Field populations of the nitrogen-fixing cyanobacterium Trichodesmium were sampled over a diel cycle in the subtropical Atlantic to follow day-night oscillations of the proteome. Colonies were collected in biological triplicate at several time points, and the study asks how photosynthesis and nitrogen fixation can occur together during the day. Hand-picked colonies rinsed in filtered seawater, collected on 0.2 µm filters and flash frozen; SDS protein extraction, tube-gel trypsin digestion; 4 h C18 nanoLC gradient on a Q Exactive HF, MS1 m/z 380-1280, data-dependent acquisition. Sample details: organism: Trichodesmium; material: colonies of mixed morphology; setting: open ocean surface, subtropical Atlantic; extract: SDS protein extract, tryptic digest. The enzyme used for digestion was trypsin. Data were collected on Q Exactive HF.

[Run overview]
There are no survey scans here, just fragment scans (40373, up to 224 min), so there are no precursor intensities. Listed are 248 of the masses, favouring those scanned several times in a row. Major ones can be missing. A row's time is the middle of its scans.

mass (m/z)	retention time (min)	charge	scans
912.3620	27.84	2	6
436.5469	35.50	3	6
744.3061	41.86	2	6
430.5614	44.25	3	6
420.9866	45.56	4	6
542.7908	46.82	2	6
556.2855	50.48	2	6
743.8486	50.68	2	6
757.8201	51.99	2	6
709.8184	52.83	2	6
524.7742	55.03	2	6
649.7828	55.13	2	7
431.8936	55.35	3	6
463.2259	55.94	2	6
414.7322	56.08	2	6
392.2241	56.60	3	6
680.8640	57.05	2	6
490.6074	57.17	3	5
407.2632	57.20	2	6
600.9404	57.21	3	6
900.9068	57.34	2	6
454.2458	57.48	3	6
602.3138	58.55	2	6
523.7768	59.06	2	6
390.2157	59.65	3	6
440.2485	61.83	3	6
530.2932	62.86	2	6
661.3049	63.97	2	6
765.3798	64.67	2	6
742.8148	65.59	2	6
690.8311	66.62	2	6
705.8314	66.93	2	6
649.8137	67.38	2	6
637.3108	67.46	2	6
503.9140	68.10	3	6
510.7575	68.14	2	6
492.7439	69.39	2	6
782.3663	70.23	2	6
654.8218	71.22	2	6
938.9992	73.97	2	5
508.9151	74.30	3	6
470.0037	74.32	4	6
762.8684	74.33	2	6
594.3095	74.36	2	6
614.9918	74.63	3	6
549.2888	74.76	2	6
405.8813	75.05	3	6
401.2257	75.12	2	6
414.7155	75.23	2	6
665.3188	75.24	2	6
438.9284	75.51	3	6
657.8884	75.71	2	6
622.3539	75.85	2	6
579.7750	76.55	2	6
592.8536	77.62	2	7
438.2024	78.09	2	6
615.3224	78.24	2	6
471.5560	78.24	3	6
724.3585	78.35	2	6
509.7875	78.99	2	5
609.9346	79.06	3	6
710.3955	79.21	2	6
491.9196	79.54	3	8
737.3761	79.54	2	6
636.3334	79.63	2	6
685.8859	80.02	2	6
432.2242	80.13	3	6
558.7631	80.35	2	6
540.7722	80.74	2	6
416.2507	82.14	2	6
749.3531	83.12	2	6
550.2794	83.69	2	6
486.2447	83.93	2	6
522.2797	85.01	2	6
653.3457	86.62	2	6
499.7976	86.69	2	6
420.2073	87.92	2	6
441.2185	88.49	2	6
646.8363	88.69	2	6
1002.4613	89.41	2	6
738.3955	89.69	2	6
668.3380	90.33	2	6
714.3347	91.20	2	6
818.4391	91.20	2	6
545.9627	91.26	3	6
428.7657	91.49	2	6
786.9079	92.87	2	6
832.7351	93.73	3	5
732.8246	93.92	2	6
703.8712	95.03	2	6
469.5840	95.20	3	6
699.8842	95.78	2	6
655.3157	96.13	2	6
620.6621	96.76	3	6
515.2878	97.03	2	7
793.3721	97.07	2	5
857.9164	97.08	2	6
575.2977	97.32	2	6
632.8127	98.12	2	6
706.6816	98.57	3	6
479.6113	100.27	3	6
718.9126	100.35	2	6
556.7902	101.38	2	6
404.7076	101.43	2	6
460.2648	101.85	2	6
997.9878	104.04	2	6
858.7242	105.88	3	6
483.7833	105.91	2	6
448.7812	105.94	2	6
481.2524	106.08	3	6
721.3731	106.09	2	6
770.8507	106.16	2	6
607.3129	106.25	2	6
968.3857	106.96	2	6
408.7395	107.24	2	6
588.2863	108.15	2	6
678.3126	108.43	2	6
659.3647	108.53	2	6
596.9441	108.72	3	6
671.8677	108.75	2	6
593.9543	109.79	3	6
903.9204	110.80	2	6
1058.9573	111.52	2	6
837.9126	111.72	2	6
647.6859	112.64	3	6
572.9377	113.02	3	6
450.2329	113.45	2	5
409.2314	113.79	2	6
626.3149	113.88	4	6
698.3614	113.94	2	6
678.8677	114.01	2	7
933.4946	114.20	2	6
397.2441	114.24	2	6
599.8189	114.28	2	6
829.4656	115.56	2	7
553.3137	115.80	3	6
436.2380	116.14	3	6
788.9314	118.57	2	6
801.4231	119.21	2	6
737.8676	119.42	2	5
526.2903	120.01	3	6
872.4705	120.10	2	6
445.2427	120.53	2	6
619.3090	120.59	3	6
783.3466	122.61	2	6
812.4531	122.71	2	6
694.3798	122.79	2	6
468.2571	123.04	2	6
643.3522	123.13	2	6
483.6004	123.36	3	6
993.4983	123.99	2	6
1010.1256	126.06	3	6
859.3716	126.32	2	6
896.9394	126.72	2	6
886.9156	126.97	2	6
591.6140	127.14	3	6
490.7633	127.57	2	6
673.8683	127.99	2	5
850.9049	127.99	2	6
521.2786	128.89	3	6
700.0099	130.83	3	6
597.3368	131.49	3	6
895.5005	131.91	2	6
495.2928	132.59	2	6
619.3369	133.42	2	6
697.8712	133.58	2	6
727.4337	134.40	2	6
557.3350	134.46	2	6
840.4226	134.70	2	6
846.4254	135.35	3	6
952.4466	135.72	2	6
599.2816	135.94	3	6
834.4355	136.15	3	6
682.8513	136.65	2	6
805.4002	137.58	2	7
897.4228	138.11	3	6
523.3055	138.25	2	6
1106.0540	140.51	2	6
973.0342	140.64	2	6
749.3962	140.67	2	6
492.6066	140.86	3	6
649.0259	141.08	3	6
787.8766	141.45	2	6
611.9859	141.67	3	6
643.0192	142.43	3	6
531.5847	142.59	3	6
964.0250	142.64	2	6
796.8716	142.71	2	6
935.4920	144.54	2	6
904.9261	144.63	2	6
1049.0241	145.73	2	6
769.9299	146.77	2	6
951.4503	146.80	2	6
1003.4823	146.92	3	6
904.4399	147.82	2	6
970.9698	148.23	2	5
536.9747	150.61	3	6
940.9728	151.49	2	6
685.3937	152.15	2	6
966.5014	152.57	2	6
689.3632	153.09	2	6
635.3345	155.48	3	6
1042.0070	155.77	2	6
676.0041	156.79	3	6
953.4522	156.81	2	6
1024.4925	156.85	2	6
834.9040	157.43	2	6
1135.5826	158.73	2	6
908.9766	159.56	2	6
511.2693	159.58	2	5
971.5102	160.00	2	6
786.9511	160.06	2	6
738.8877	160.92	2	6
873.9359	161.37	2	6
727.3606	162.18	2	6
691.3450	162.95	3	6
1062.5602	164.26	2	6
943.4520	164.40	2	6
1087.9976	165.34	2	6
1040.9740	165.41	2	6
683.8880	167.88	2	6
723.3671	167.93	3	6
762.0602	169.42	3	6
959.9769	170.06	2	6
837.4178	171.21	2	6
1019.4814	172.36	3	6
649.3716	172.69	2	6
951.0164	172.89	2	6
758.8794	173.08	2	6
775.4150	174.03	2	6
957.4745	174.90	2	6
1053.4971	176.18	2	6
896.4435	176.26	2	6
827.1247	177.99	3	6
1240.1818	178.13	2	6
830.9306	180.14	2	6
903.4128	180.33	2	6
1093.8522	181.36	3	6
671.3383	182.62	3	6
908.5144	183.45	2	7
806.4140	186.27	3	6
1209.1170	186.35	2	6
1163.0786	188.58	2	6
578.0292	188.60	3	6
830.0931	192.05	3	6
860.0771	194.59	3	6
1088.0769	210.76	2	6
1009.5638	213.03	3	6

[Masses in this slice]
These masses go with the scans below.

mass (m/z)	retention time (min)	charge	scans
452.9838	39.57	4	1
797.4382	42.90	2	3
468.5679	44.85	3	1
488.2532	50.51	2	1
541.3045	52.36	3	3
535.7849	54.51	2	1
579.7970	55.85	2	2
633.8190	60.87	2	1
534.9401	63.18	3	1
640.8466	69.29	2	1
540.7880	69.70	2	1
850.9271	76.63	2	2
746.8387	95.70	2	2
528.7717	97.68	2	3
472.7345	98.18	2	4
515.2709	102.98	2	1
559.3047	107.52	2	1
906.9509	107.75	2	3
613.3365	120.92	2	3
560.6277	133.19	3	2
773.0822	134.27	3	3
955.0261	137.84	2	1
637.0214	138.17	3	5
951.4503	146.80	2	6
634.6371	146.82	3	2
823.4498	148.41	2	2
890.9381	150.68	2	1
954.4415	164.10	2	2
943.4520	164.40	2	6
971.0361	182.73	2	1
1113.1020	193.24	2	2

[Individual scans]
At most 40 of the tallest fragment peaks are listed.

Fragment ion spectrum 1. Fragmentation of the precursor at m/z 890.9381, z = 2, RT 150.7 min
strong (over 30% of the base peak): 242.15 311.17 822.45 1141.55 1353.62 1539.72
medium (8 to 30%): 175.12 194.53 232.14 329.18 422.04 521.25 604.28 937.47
Best match: IQSVSDDVDYLNSIGR - 90%
Peak labels: 1353.62 [y12]; 1539.72 [y14]; 822.45 [y7]; 242.15 [b2]; 311.17 [b3-H2O]; 937.47 [y8]; 329.18 [b3]; 175.12 [y1]; 232.14 [y2]

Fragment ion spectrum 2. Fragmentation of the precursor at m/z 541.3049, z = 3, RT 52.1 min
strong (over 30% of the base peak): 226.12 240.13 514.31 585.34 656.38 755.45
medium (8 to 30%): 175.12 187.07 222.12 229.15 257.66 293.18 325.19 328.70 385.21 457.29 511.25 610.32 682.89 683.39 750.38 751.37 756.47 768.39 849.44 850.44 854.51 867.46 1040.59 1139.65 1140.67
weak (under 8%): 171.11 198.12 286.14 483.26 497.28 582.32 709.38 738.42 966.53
Best match: unknown

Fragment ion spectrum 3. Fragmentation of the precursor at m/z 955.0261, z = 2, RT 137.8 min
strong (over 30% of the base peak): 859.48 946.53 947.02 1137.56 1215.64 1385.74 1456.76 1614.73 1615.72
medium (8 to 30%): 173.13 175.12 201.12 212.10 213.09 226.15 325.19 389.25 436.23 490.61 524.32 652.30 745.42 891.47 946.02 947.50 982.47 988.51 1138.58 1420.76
Best match: KPNLAGLNLENAGVETLR - 90%
Peak labels: 946.53 [prec-NH3++]; 1456.76 [y14]; 1215.64 [y11]; 1385.74 [y13]; 325.19 [int. PNL]; 988.51 [y9]; 389.25 [y3]; 212.10 [int. PN]; 946.02 [prec-H2O++]; 175.12 [y1]; 524.32 [b5]; 745.42 [y7]; 226.15 [b2]

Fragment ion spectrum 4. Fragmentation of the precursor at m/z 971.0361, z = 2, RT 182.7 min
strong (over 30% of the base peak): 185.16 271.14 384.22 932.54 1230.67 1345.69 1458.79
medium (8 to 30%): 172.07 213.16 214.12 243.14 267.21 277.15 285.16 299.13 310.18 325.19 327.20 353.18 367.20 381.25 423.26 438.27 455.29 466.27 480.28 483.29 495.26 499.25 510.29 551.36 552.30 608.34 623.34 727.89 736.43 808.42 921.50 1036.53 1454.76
Best match: LVNGVLDPSNPILAN(deam)IYK - 30%
Peak labels: 1230.67 [y11]; 271.14 [int. VNG]; 384.22 [b4]; 932.54 [y8]; 1458.79 [y13]; 185.16 [a2]; 1345.69 [y12]; 455.29 [a5]; 213.16 [b2]; 367.20 [b4-NH3]; 172.07 [int. NG]; 310.18 [y2]; 299.13 [int. PSN]; 438.27 [int. NPIL]; 483.29 [b5]; 325.19 [int. NPI]; 327.20 [b3]; 466.27 [b5-NH3]; 510.29 [int. PILAN(deam)]; 423.26 [y3]; 277.15 [int. IY]; 214.12 [int. VN]

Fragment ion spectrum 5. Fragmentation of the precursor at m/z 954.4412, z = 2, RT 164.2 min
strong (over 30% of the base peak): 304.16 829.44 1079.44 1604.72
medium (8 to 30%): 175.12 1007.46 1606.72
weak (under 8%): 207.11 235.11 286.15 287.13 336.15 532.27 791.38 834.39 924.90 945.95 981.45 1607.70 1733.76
Best match: YATYAMLAGDPSILDER with a sodium ion in place of a proton (+21.982 Da); the site is not settled - 40%
Peak labels: 304.16 [y2]; 1079.44 [b10]; 829.44 [y7]; 1604.72 [b15]; 175.12 [y1]; 286.15 [y2-H2O]; 336.15 [b3]; 287.13 [y2-NH3]; 1733.76 [b16]; 235.11 [b2]; 532.27 [y4]; 207.11 [a2]

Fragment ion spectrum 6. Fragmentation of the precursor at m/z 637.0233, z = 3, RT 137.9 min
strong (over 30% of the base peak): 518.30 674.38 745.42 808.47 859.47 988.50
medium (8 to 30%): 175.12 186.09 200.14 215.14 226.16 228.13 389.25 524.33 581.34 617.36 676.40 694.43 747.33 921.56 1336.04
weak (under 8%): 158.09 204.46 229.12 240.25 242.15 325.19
Same neutral mass as scan 3, at another charge and at about the same time. The peaks in common include scan 3's b2, b5, y1, y3, y7 and y9.
Best match: KPNLAGLNLENAGVETLR - 99%
Peak labels: 674.38 [y6]; 808.47 [b8]; 859.47 [y8]; 518.30 [y4]; 745.42 [y7]; 988.50 [y9]; 175.12 [y1]; 581.34 [b6]; 694.43 [b7]; 921.56 [b9]; 617.36 [y5]; 228.13 [int. NL]; 389.25 [y3]; 200.14 [int. NL-CO]; 186.09 [int. NA]; 524.33 [b5]; 676.40 [b7-H2O]; 215.14 [int. TL]; 226.16 [b2]; 325.19 [int. PNL]; 158.09 [y1-NH3]; 242.15 [int. LAG]; 229.12 [int. VE]

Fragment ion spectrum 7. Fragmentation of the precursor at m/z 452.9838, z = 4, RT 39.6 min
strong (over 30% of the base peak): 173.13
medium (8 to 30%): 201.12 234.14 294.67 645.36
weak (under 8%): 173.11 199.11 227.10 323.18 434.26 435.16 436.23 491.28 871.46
Best match: SLQADHGKTPEGPGTVSK - 90%
Peak labels: 173.13 [a2]; 645.36 [y7]; 234.14 [y2]; 294.67 [y6++]; 201.12 [b2]; 227.10 [int. PE]; 491.28 [y5]; 436.23 [y9++]; 199.11 [int. TP]; 323.18 [y7++]; 434.26 [y4]

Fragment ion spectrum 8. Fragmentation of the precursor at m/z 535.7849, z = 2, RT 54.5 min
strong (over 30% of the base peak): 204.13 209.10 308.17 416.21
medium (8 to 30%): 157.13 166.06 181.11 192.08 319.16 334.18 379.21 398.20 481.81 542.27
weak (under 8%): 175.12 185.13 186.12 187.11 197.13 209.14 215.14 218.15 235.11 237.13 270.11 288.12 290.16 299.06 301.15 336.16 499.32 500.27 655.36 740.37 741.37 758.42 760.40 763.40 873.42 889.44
Best match: AHVAYIPN(deam)GK - 99%
Peak labels: 416.21 [y4]; 209.10 [b2]; 204.13 [y2]; 308.17 [b3]; 398.20 [y4-H2O]; 181.11 [a2]; 319.16 [y3]; 379.21 [b4]; 542.27 [b5]; 334.18 [int. VAY]; 763.40 [y7]; 655.36 [b6]; 186.12 [y2-H2O]; 290.16 [b3-H2O]; 237.13 [int. HV]; 235.11 [int. AY]; 500.27 [y9++]; 209.14 [int. HV-CO]; 270.11 [int. PN(deam)G]; 187.11 [y2-NH3]; 301.15 [y3-H2O]

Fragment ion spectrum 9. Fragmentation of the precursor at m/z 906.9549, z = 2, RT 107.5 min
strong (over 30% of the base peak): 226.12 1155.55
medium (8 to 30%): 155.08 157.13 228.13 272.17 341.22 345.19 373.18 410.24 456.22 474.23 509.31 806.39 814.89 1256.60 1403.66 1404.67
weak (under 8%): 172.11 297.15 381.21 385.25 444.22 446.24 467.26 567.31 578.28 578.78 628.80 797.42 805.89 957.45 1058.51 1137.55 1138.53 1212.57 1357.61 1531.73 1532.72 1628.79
Best match: ALPGAFTPTC(cam)SSTHLPR - 99%
Peak labels: 1155.55 [y10]; 226.12 [int. PGA]; 1256.60 [y11]; 272.17 [y2]; 814.89 [y15++]; 1404.67 [y12 13C]; 373.18 [int. PGAF]; 155.08 [int. PG]; 1403.66 [y12]; 410.24 [b5]; 474.23 [int. PGAFT]; 806.39 [y15-NH3++]; 157.13 [a2]; 1628.79 [y15]; 385.25 [y3]; 578.78 [y10++ 13C]; 578.28 [y10++]; 797.42 [y7]; 1058.51 [y9]; 1138.53 [y10-NH3]; 1532.72 [y14 13C]; 957.45 [y8]; 1137.55 [y10-H2O]; 805.89 [y15-H2O++]; 1531.73 [y14]; 628.80 [y11++]

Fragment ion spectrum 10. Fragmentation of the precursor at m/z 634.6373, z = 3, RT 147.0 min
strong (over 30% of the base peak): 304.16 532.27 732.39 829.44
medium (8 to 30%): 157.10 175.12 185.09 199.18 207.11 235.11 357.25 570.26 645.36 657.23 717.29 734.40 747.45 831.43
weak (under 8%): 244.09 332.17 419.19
Best match: YATYAM(ox)LAGDPSILDER - 99%
Peak labels: 829.44 [y7]; 304.16 [y2]; 732.39 [y6]; 532.27 [y4]; 175.12 [y1]; 207.11 [a2]; 235.11 [b2]; 645.36 [y5]; 570.26 [b5]; 185.09 [int. PS]; 717.29 [b6]; 157.10 [int. PS-CO]; 244.09 [int. AGD]; 332.17 [int. AM(ox)L]; 419.19 [y3]

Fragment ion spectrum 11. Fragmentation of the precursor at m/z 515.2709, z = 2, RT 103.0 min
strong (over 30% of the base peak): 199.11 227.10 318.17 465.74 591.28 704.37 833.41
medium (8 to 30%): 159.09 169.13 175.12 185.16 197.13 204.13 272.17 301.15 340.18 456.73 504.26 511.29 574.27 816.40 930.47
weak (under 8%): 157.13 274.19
Best match: VPEISWNGK - 99%
Peak labels: 227.10 [int. PE]; 704.37 [y6]; 833.41 [y7]; 199.11 [int. PE-CO]; 591.28 [y5]; 465.74 [y8++]; 318.17 [y3]; 504.26 [y4]; 169.13 [a2]; 204.13 [y2]; 816.40 [y7-NH3]; 159.09 [immonium W]; 340.18 [int. PEI]; 574.27 [y5-NH3]; 930.47 [y8]; 197.13 [b2]; 456.73 [y8-H2O++]; 301.15 [y3-NH3]

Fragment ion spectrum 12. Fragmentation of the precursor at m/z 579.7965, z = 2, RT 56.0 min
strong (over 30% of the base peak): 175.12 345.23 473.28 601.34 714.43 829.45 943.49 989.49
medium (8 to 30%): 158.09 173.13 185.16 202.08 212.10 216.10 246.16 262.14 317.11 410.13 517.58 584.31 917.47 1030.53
Best match: GASNDLQQVAR - 99%
Peak labels: 601.34 [y5]; 714.43 [y6]; 473.28 [y4]; 175.12 [y1]; 829.45 [y7]; 943.49 [y8]; 345.23 [y3]; 246.16 [y2]; 1030.53 [y9]; 317.11 [int. SND]; 202.08 [int. SN]; 216.10 [b3]; 158.09 [y1-NH3]

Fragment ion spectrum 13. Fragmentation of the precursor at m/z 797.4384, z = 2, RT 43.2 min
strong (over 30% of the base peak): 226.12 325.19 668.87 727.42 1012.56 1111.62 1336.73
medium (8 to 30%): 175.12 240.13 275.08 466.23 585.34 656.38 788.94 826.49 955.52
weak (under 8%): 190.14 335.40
Best match: EKPQVGEVAAAGPGKR - 99%
Peak labels: 1012.56 [y11]; 668.87 [y14++]; 226.12 [int. PQ]; 1111.62 [y12]; 727.42 [y8]; 1336.73 [y14]; 325.19 [int. PQV]; 826.49 [y9]; 656.38 [y7]; 240.13 [b2-H2O]; 175.12 [y1]; 585.34 [y6]; 788.94 [prec-NH3++]; 955.52 [y10]; 466.23 [b4-NH3]

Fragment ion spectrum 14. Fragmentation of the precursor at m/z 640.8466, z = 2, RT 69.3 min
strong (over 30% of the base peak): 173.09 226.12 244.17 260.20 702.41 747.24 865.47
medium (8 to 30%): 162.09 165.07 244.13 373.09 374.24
Best match: TADKYNITNLK - 99%
Peak labels: 865.47 [y7]; 702.41 [y6]; 173.09 [b2]; 260.20 [y2]; 244.13 [int. DK]; 374.24 [y3]

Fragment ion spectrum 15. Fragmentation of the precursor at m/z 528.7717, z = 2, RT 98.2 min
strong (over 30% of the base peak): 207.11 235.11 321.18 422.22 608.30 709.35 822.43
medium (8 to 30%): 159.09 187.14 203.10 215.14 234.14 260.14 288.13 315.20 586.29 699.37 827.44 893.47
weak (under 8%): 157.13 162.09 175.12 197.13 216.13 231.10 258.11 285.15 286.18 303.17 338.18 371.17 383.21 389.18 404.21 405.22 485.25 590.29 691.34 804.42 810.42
Best match: YAITWTSSK - 99%
Peak labels: 207.11 [a2]; 709.35 [y6]; 235.11 [b2]; 822.43 [y7]; 422.22 [y4]; 608.30 [y5]; 321.18 [y3]; 893.47 [y8]; 288.13 [int. TW]; 234.14 [y2]; 159.09 [immonium W]; 203.10 [y4-NH3++]; 260.14 [int. TW-CO]; 215.14 [int. IT]; 187.14 [int. IT-CO]; 691.34 [y6-H2O]; 303.17 [y3-H2O]; 590.29 [y5-H2O]; 404.21 [y4-H2O]; 389.18 [int. TWT]; 804.42 [y7-H2O]; 216.13 [y2-H2O]; 197.13 [int. IT-H2O]; 286.18 [int. AIT]; 371.17 [int. TWT-H2O]

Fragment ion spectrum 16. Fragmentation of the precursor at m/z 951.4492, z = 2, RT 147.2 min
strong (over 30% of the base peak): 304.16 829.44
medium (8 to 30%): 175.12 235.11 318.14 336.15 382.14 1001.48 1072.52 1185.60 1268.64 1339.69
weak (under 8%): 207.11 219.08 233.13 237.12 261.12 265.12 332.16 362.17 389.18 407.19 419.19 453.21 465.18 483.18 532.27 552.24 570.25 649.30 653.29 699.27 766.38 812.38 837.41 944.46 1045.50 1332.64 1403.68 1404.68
The same neutral mass as scan 10, at another charge and at about the same time. The peaks in common include that scan's b2, b5, y1, y2, y3, y4 and y7.
Best match: YATYAM(ox)LAGDPSILDER - 99%
Peak labels: 829.44 [y7]; 304.16 [y2]; 1001.48 [y9]; 1072.52 [y10]; 336.15 [b3]; 318.14 [b3-H2O]; 1185.60 [y11]; 235.11 [b2]; 175.12 [y1]; 382.14 [int. YAM(ox)]; 1339.69 [y13-CH4SO]; 1268.64 [y12-CH4SO]; 1332.64 [y12]; 532.27 [y4]; 419.19 [y3]; 207.11 [a2]; 237.12 [int. TY-CO]; 332.16 [int. AM(ox)L]; 1404.68 [y13 13C]; 407.19 [int. ATYA]; 1403.68 [y13]; 219.08 [int. AM(ox)]; 552.24 [b5-H2O]; 944.46 [y8]; 265.12 [int. TY]; 389.18 [int. M(ox)LAG]; 261.12 [int. M(ox)L]; 653.29 [b6-CH4SO]; 233.13 [int. M(ox)L-CO]; 570.25 [b5]; 766.38 [b7-CH4SO]; 699.27 [b6-H2O]; 837.41 [b8-CH4SO]

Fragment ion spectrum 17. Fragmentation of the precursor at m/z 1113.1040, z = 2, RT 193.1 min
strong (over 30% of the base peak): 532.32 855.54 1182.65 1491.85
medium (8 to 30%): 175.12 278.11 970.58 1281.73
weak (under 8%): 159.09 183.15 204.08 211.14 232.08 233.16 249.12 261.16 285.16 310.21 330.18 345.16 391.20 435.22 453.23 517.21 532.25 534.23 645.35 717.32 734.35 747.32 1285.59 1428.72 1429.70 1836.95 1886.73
Best match: VTFSNGQPIVPDDPIIPFIR - 90%
Peak labels: 855.54 [y7]; 1491.85 [y13]; 1182.65 [y10]; 532.32 [y4]; 175.12 [y1]; 970.58 [y8]; 1281.73 [y11]; 211.14 [int. PI]; 310.21 [int. PIV]; 717.32 [b7-NH3]; 183.15 [int. PI-CO]; 734.35 [b7]; 249.12 [int. TF]; 330.18 [b3-H2O]; 435.22 [b4]; 261.16 [int. FI]; 233.16 [int. FI-CO]

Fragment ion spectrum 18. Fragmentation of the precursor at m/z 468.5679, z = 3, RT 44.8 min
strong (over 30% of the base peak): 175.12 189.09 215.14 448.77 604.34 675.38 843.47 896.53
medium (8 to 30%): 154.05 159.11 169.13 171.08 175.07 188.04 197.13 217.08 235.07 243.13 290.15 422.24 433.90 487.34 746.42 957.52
Best match: LEGM(ox)NPAASVKDR - 99%
Peak labels: 675.38 [y6]; 215.14 [a2]; 175.12 [y1]; 843.47 [y8]; 604.34 [y5]; 422.24 [y8++]; 957.52 [y9]; 746.42 [y7]; 290.15 [y2]; 243.13 [b2]

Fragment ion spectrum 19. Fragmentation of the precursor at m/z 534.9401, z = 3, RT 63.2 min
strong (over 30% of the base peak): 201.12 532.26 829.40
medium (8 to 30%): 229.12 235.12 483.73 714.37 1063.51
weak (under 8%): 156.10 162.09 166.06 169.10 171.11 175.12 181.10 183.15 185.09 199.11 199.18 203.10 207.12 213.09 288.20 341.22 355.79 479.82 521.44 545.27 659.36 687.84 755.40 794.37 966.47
Best match: DITPIPHN(deam)GC(cam)RPPK - 90%
Peak labels: 201.12 [a2]; 829.40 [y7]; 532.26 [y9++]; 235.12 [int. PH]; 229.12 [b2]; 1063.51 [y9]; 483.73 [y8++]; 714.37 [y6]; 171.11 [y3++]; 199.11 [int. TP]; 687.84 [y12++]; 341.22 [y3]; 207.12 [int. PH-CO]; 181.10 [int. TP-H2O]

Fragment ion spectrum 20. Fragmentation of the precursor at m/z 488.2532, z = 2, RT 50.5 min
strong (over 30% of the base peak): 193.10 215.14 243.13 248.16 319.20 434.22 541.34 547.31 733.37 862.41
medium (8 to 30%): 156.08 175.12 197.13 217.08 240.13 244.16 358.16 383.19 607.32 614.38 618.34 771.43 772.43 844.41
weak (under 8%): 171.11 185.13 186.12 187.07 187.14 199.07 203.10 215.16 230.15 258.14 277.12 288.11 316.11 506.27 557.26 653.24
Best match: LEDAIN(deam)ATK - 45% / IEDALN(deam)ATK - 45%
The sequence fits with Ile and with Leu.
Peak labels (first sequence): 215.14 [a2]; 434.22 [y4]; 733.37 [y7]; 319.20 [y3]; 862.41 [y8]; 248.16 [y2]; 547.31 [y5]; 243.13 [b2]; 618.34 [y6]; 844.41 [y8-H2O]; 358.16 [b3]; 185.13 [int. AI]; 187.07 [int. DA]; 316.11 [int. EDA]; 230.15 [y2-H2O]

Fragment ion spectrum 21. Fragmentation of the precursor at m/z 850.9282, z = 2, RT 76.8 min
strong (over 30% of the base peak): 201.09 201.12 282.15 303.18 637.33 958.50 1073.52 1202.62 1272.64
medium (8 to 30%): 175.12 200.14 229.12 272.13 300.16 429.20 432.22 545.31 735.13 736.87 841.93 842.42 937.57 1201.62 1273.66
Best match: EVAEAKDGEQVLEQR - 99%
Peak labels: 1073.52 [y9]; 958.50 [y8]; 201.12 [a2]; 303.18 [y2]; 201.09 [int. AE]; 282.15 [b3-H2O]; 229.12 [b2]; 432.22 [y3]; 1201.62 [y10]; 545.31 [y4]; 841.93 [prec-H2O++]; 272.13 [int. AEA]; 842.42 [prec-NH3++]; 300.16 [b3]; 736.87 [y13++]; 429.20 [b4]; 200.14 [int. AK]; 175.12 [y1]

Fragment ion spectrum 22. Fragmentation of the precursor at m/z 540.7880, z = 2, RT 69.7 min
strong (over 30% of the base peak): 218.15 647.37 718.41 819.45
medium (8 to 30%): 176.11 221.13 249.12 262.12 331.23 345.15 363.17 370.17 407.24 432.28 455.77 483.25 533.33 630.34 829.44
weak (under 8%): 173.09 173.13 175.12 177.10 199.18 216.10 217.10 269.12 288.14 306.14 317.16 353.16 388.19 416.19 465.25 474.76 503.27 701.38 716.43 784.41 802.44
Best match: GGFTANTTLAK - 99%
Peak labels: 718.41 [y7]; 647.37 [y6]; 819.45 [y8]; 218.15 [y2]; 221.13 [int. FT-CO]; 331.23 [y3]; 249.12 [int. FT]; 262.12 [b3]; 432.28 [y4]; 533.33 [y5]; 363.17 [b4]; 345.15 [b4-H2O]; 630.34 [y6-NH3]; 416.19 [b5-H2O]; 216.10 [int. NT]; 173.09 [int. TA]; 306.14 [int. GFT]; 474.76 [y9-H2O++]; 701.38 [y7-NH3]; 503.27 [y10-H2O++]; 802.44 [y8-NH3]

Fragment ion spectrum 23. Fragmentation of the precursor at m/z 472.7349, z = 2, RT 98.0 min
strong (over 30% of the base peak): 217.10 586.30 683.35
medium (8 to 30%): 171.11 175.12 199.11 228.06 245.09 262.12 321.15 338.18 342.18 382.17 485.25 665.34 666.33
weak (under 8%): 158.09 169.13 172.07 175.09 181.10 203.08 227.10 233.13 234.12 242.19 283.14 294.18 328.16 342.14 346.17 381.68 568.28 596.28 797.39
Best match: FNPTFYR - 99%
Peak labels: 683.35 [y5]; 586.30 [y4]; 485.25 [y3]; 245.09 [b2-NH3]; 175.12 [y1]; 342.18 [y5++]; 338.18 [y2]; 262.12 [b2]; 321.15 [y2-NH3]; 171.11 [int. PT-CO]; 199.11 [int. PT]; 665.34 [y5-H2O]; 328.16 [int. PTF-H2O]; 181.10 [int. PT-H2O]; 797.39 [y6]; 158.09 [y1-NH3]; 346.17 [int. PTF]; 342.14 [b3-NH3]; 234.12 [a2]

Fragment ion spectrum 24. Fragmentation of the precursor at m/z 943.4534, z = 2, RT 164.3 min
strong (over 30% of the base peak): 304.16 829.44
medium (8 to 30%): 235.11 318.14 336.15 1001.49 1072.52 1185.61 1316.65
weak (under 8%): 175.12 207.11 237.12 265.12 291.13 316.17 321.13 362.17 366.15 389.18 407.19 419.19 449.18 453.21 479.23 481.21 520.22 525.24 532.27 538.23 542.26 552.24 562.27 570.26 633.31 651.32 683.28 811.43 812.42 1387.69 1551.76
Compared with scan 16, the neutral mass is about 15.99 Da lighter. The peaks in common include that scan's y1, y2, y3, y4, y7, y9, y10 and y11. Shifted by that mass: scan 16's y12 to 1316.65, y13 to 1387.69.
Best match: YATYAMLAGDPSILDER - 99%
Peak labels: 829.44 [y7]; 304.16 [y2]; 1072.52 [y10]; 1001.49 [y9]; 318.14 [b3-H2O]; 336.15 [b3]; 1185.61 [y11]; 235.11 [b2]; 1316.65 [y12]; 407.19 [int. ATYA]; 1387.69 [y13]; 175.12 [y1]; 207.11 [a2]; 552.24 [b5-H2O]; 265.12 [int. TY]; 237.12 [int. TY-CO]; 366.15 [int. YAM]; 683.28 [b6-H2O]; 532.27 [y4]; 570.26 [b5]; 419.19 [y3]; 481.21 [b4-H2O]; 316.17 [int. AML]; 812.42 [y7-NH3]; 811.43 [y7-H2O]; 479.23 [int. YAML]; 542.26 [a5]

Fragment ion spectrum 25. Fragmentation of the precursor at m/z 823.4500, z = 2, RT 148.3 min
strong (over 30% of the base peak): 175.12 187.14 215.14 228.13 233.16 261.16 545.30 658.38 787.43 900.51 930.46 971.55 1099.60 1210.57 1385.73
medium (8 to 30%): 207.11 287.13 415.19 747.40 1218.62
Best match: IFTGQQALELGVVDR - 99%
Peak labels: 787.43 [y7]; 971.55 [y9]; 545.30 [y5]; 175.12 [y1]; 1099.60 [y10]; 1385.73 [y13]; 261.16 [b2]; 658.38 [y6]; 900.51 [y8]; 233.16 [a2]; 415.19 [int. TGQQ]; 287.13 [int. TGQ]

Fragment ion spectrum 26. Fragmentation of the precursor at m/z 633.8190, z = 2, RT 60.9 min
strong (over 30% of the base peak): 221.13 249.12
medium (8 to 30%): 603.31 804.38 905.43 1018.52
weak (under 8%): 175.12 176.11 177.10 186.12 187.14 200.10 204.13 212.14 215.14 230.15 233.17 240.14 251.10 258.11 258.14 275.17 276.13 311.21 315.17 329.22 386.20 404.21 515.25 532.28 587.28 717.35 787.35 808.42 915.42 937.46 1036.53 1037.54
Best match: TFLTSNAQEQK - 99%
Peak labels: 221.13 [a2]; 249.12 [b2]; 1018.52 [y9]; 905.43 [y8]; 804.38 [y7]; 603.31 [y5]; 386.20 [y3-H2O]; 215.14 [int. LT]; 258.14 [y2-NH3]; 787.35 [y7-NH3]; 532.28 [y4]; 515.25 [y4-NH3]; 187.14 [int. LT-CO]; 717.35 [y6]; 275.17 [y2]; 404.21 [y3]; 258.11 [int. QE]; 200.10 [int. AQ]

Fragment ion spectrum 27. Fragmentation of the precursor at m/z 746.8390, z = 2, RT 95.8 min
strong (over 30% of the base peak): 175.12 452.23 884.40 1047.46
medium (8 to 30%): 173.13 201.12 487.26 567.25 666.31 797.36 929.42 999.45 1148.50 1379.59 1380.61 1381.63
Best match: LSGSTYSMVDYNR - 99%
Peak labels: 884.40 [y7]; 452.23 [y3]; 1047.46 [y8]; 175.12 [y1]; 567.25 [y4]; 1148.50 [y9]; 1379.59 [y12]; 797.36 [y6]; 173.13 [a2]; 201.12 [b2]; 666.31 [y5]

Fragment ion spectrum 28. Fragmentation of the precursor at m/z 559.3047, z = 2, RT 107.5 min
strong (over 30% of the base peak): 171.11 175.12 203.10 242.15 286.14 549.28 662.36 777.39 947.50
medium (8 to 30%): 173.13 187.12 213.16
Best match: AVAVDIPGYGR - 99%
Peak labels: 549.28 [y5]; 171.11 [b2]; 777.39 [y7]; 662.36 [y6]; 242.15 [b3]; 175.12 [y1]; 947.50 [y9]; 286.14 [int. AVD]

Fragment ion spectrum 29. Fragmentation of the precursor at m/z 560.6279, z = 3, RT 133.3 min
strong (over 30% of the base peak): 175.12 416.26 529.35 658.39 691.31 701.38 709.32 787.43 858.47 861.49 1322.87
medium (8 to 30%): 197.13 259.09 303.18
Best match: EIQHSNLAEELLQR - 99%
Peak labels: 787.43 [y6]; 416.26 [y3]; 529.35 [y4]; 658.39 [y5]; 709.32 [b6]; 691.31 [b6-H2O]; 858.47 [y7]; 175.12 [y1]; 303.18 [y2]; 259.09 [int. EE]

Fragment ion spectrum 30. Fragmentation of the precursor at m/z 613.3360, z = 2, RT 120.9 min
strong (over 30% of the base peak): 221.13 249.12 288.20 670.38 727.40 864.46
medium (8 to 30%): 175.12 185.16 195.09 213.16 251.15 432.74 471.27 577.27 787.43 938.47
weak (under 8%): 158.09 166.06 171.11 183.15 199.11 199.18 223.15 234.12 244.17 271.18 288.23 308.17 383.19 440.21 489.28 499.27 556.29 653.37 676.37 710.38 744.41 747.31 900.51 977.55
Best match: TFIHGPLGDLR - 99%
Peak labels: 288.20 [y2]; 727.40 [y7]; 864.46 [y8]; 221.13 [a2]; 249.12 [b2]; 670.38 [y6]; 432.74 [y8++]; 175.12 [y1]; 195.09 [int. HG]; 251.15 [int. IH]; 938.47 [b9]; 471.27 [a4]; 977.55 [y9]; 171.11 [int. LG]; 223.15 [int. IH-CO]; 489.28 [y9++]; 499.27 [b4]; 383.19 [int. PLGD]; 556.29 [b5]; 271.18 [y2-NH3]; 710.38 [y7-NH3]; 308.17 [int. IHG]; 158.09 [y1-NH3]

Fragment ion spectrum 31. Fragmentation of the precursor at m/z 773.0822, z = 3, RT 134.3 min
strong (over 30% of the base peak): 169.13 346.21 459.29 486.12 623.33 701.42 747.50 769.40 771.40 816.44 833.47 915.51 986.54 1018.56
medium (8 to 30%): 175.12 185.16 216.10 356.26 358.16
Best match: IMIHQPLGGAQGQAVDIEIQAK - 90%
Peak labels: 623.33 [b5]; 816.44 [y7]; 986.54 [y9]; 915.51 [y8]; 1018.56 [b10]; 459.29 [y4]; 346.21 [y3]; 833.47 [b7]; 701.42 [y6]; 358.16 [int. DIE]

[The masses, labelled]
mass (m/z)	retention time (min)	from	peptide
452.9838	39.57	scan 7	SLQADHGKTPEGPGTVSK
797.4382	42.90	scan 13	EKPQVGEVAAAGPGKR
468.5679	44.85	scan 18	LEGM(ox)NPAASVKDR
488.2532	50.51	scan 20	LEDAIN(deam)ATK (I or L uncertain)
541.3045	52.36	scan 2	not assigned
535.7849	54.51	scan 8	AHVAYIPN(deam)GK
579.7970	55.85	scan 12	GASNDLQQVAR
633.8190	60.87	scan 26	TFLTSNAQEQK
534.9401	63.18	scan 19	DITPIPHN(deam)GC(cam)RPPK
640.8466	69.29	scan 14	TADKYNITNLK
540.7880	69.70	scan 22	GGFTANTTLAK
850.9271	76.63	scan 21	EVAEAKDGEQVLEQR
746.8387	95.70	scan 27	LSGSTYSMVDYNR
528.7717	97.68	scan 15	YAITWTSSK
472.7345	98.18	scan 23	FNPTFYR
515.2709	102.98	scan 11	VPEISWNGK
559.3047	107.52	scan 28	AVAVDIPGYGR
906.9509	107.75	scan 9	ALPGAFTPTC(cam)SSTHLPR
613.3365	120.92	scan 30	TFIHGPLGDLR
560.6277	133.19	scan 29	EIQHSNLAEELLQR
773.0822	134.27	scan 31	IMIHQPLGGAQGQAVDIEIQAK
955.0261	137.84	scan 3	KPNLAGLNLENAGVETLR
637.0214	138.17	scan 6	KPNLAGLNLENAGVETLR
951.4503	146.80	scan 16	YATYAM(ox)LAGDPSILDER
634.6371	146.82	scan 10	YATYAM(ox)LAGDPSILDER
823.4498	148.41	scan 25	IFTGQQALELGVVDR
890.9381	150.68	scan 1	IQSVSDDVDYLNSIGR
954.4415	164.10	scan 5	YATYAMLAGDPSILDER plus a sodium ion in place of a proton (+21.982 Da), site not determined (only a guess)
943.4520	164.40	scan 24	YATYAMLAGDPSILDER
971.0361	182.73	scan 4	LVNGVLDPSNPILAN(deam)IYK (only a guess)
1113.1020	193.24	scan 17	VTFSNGQPIVPDDPIIPFIR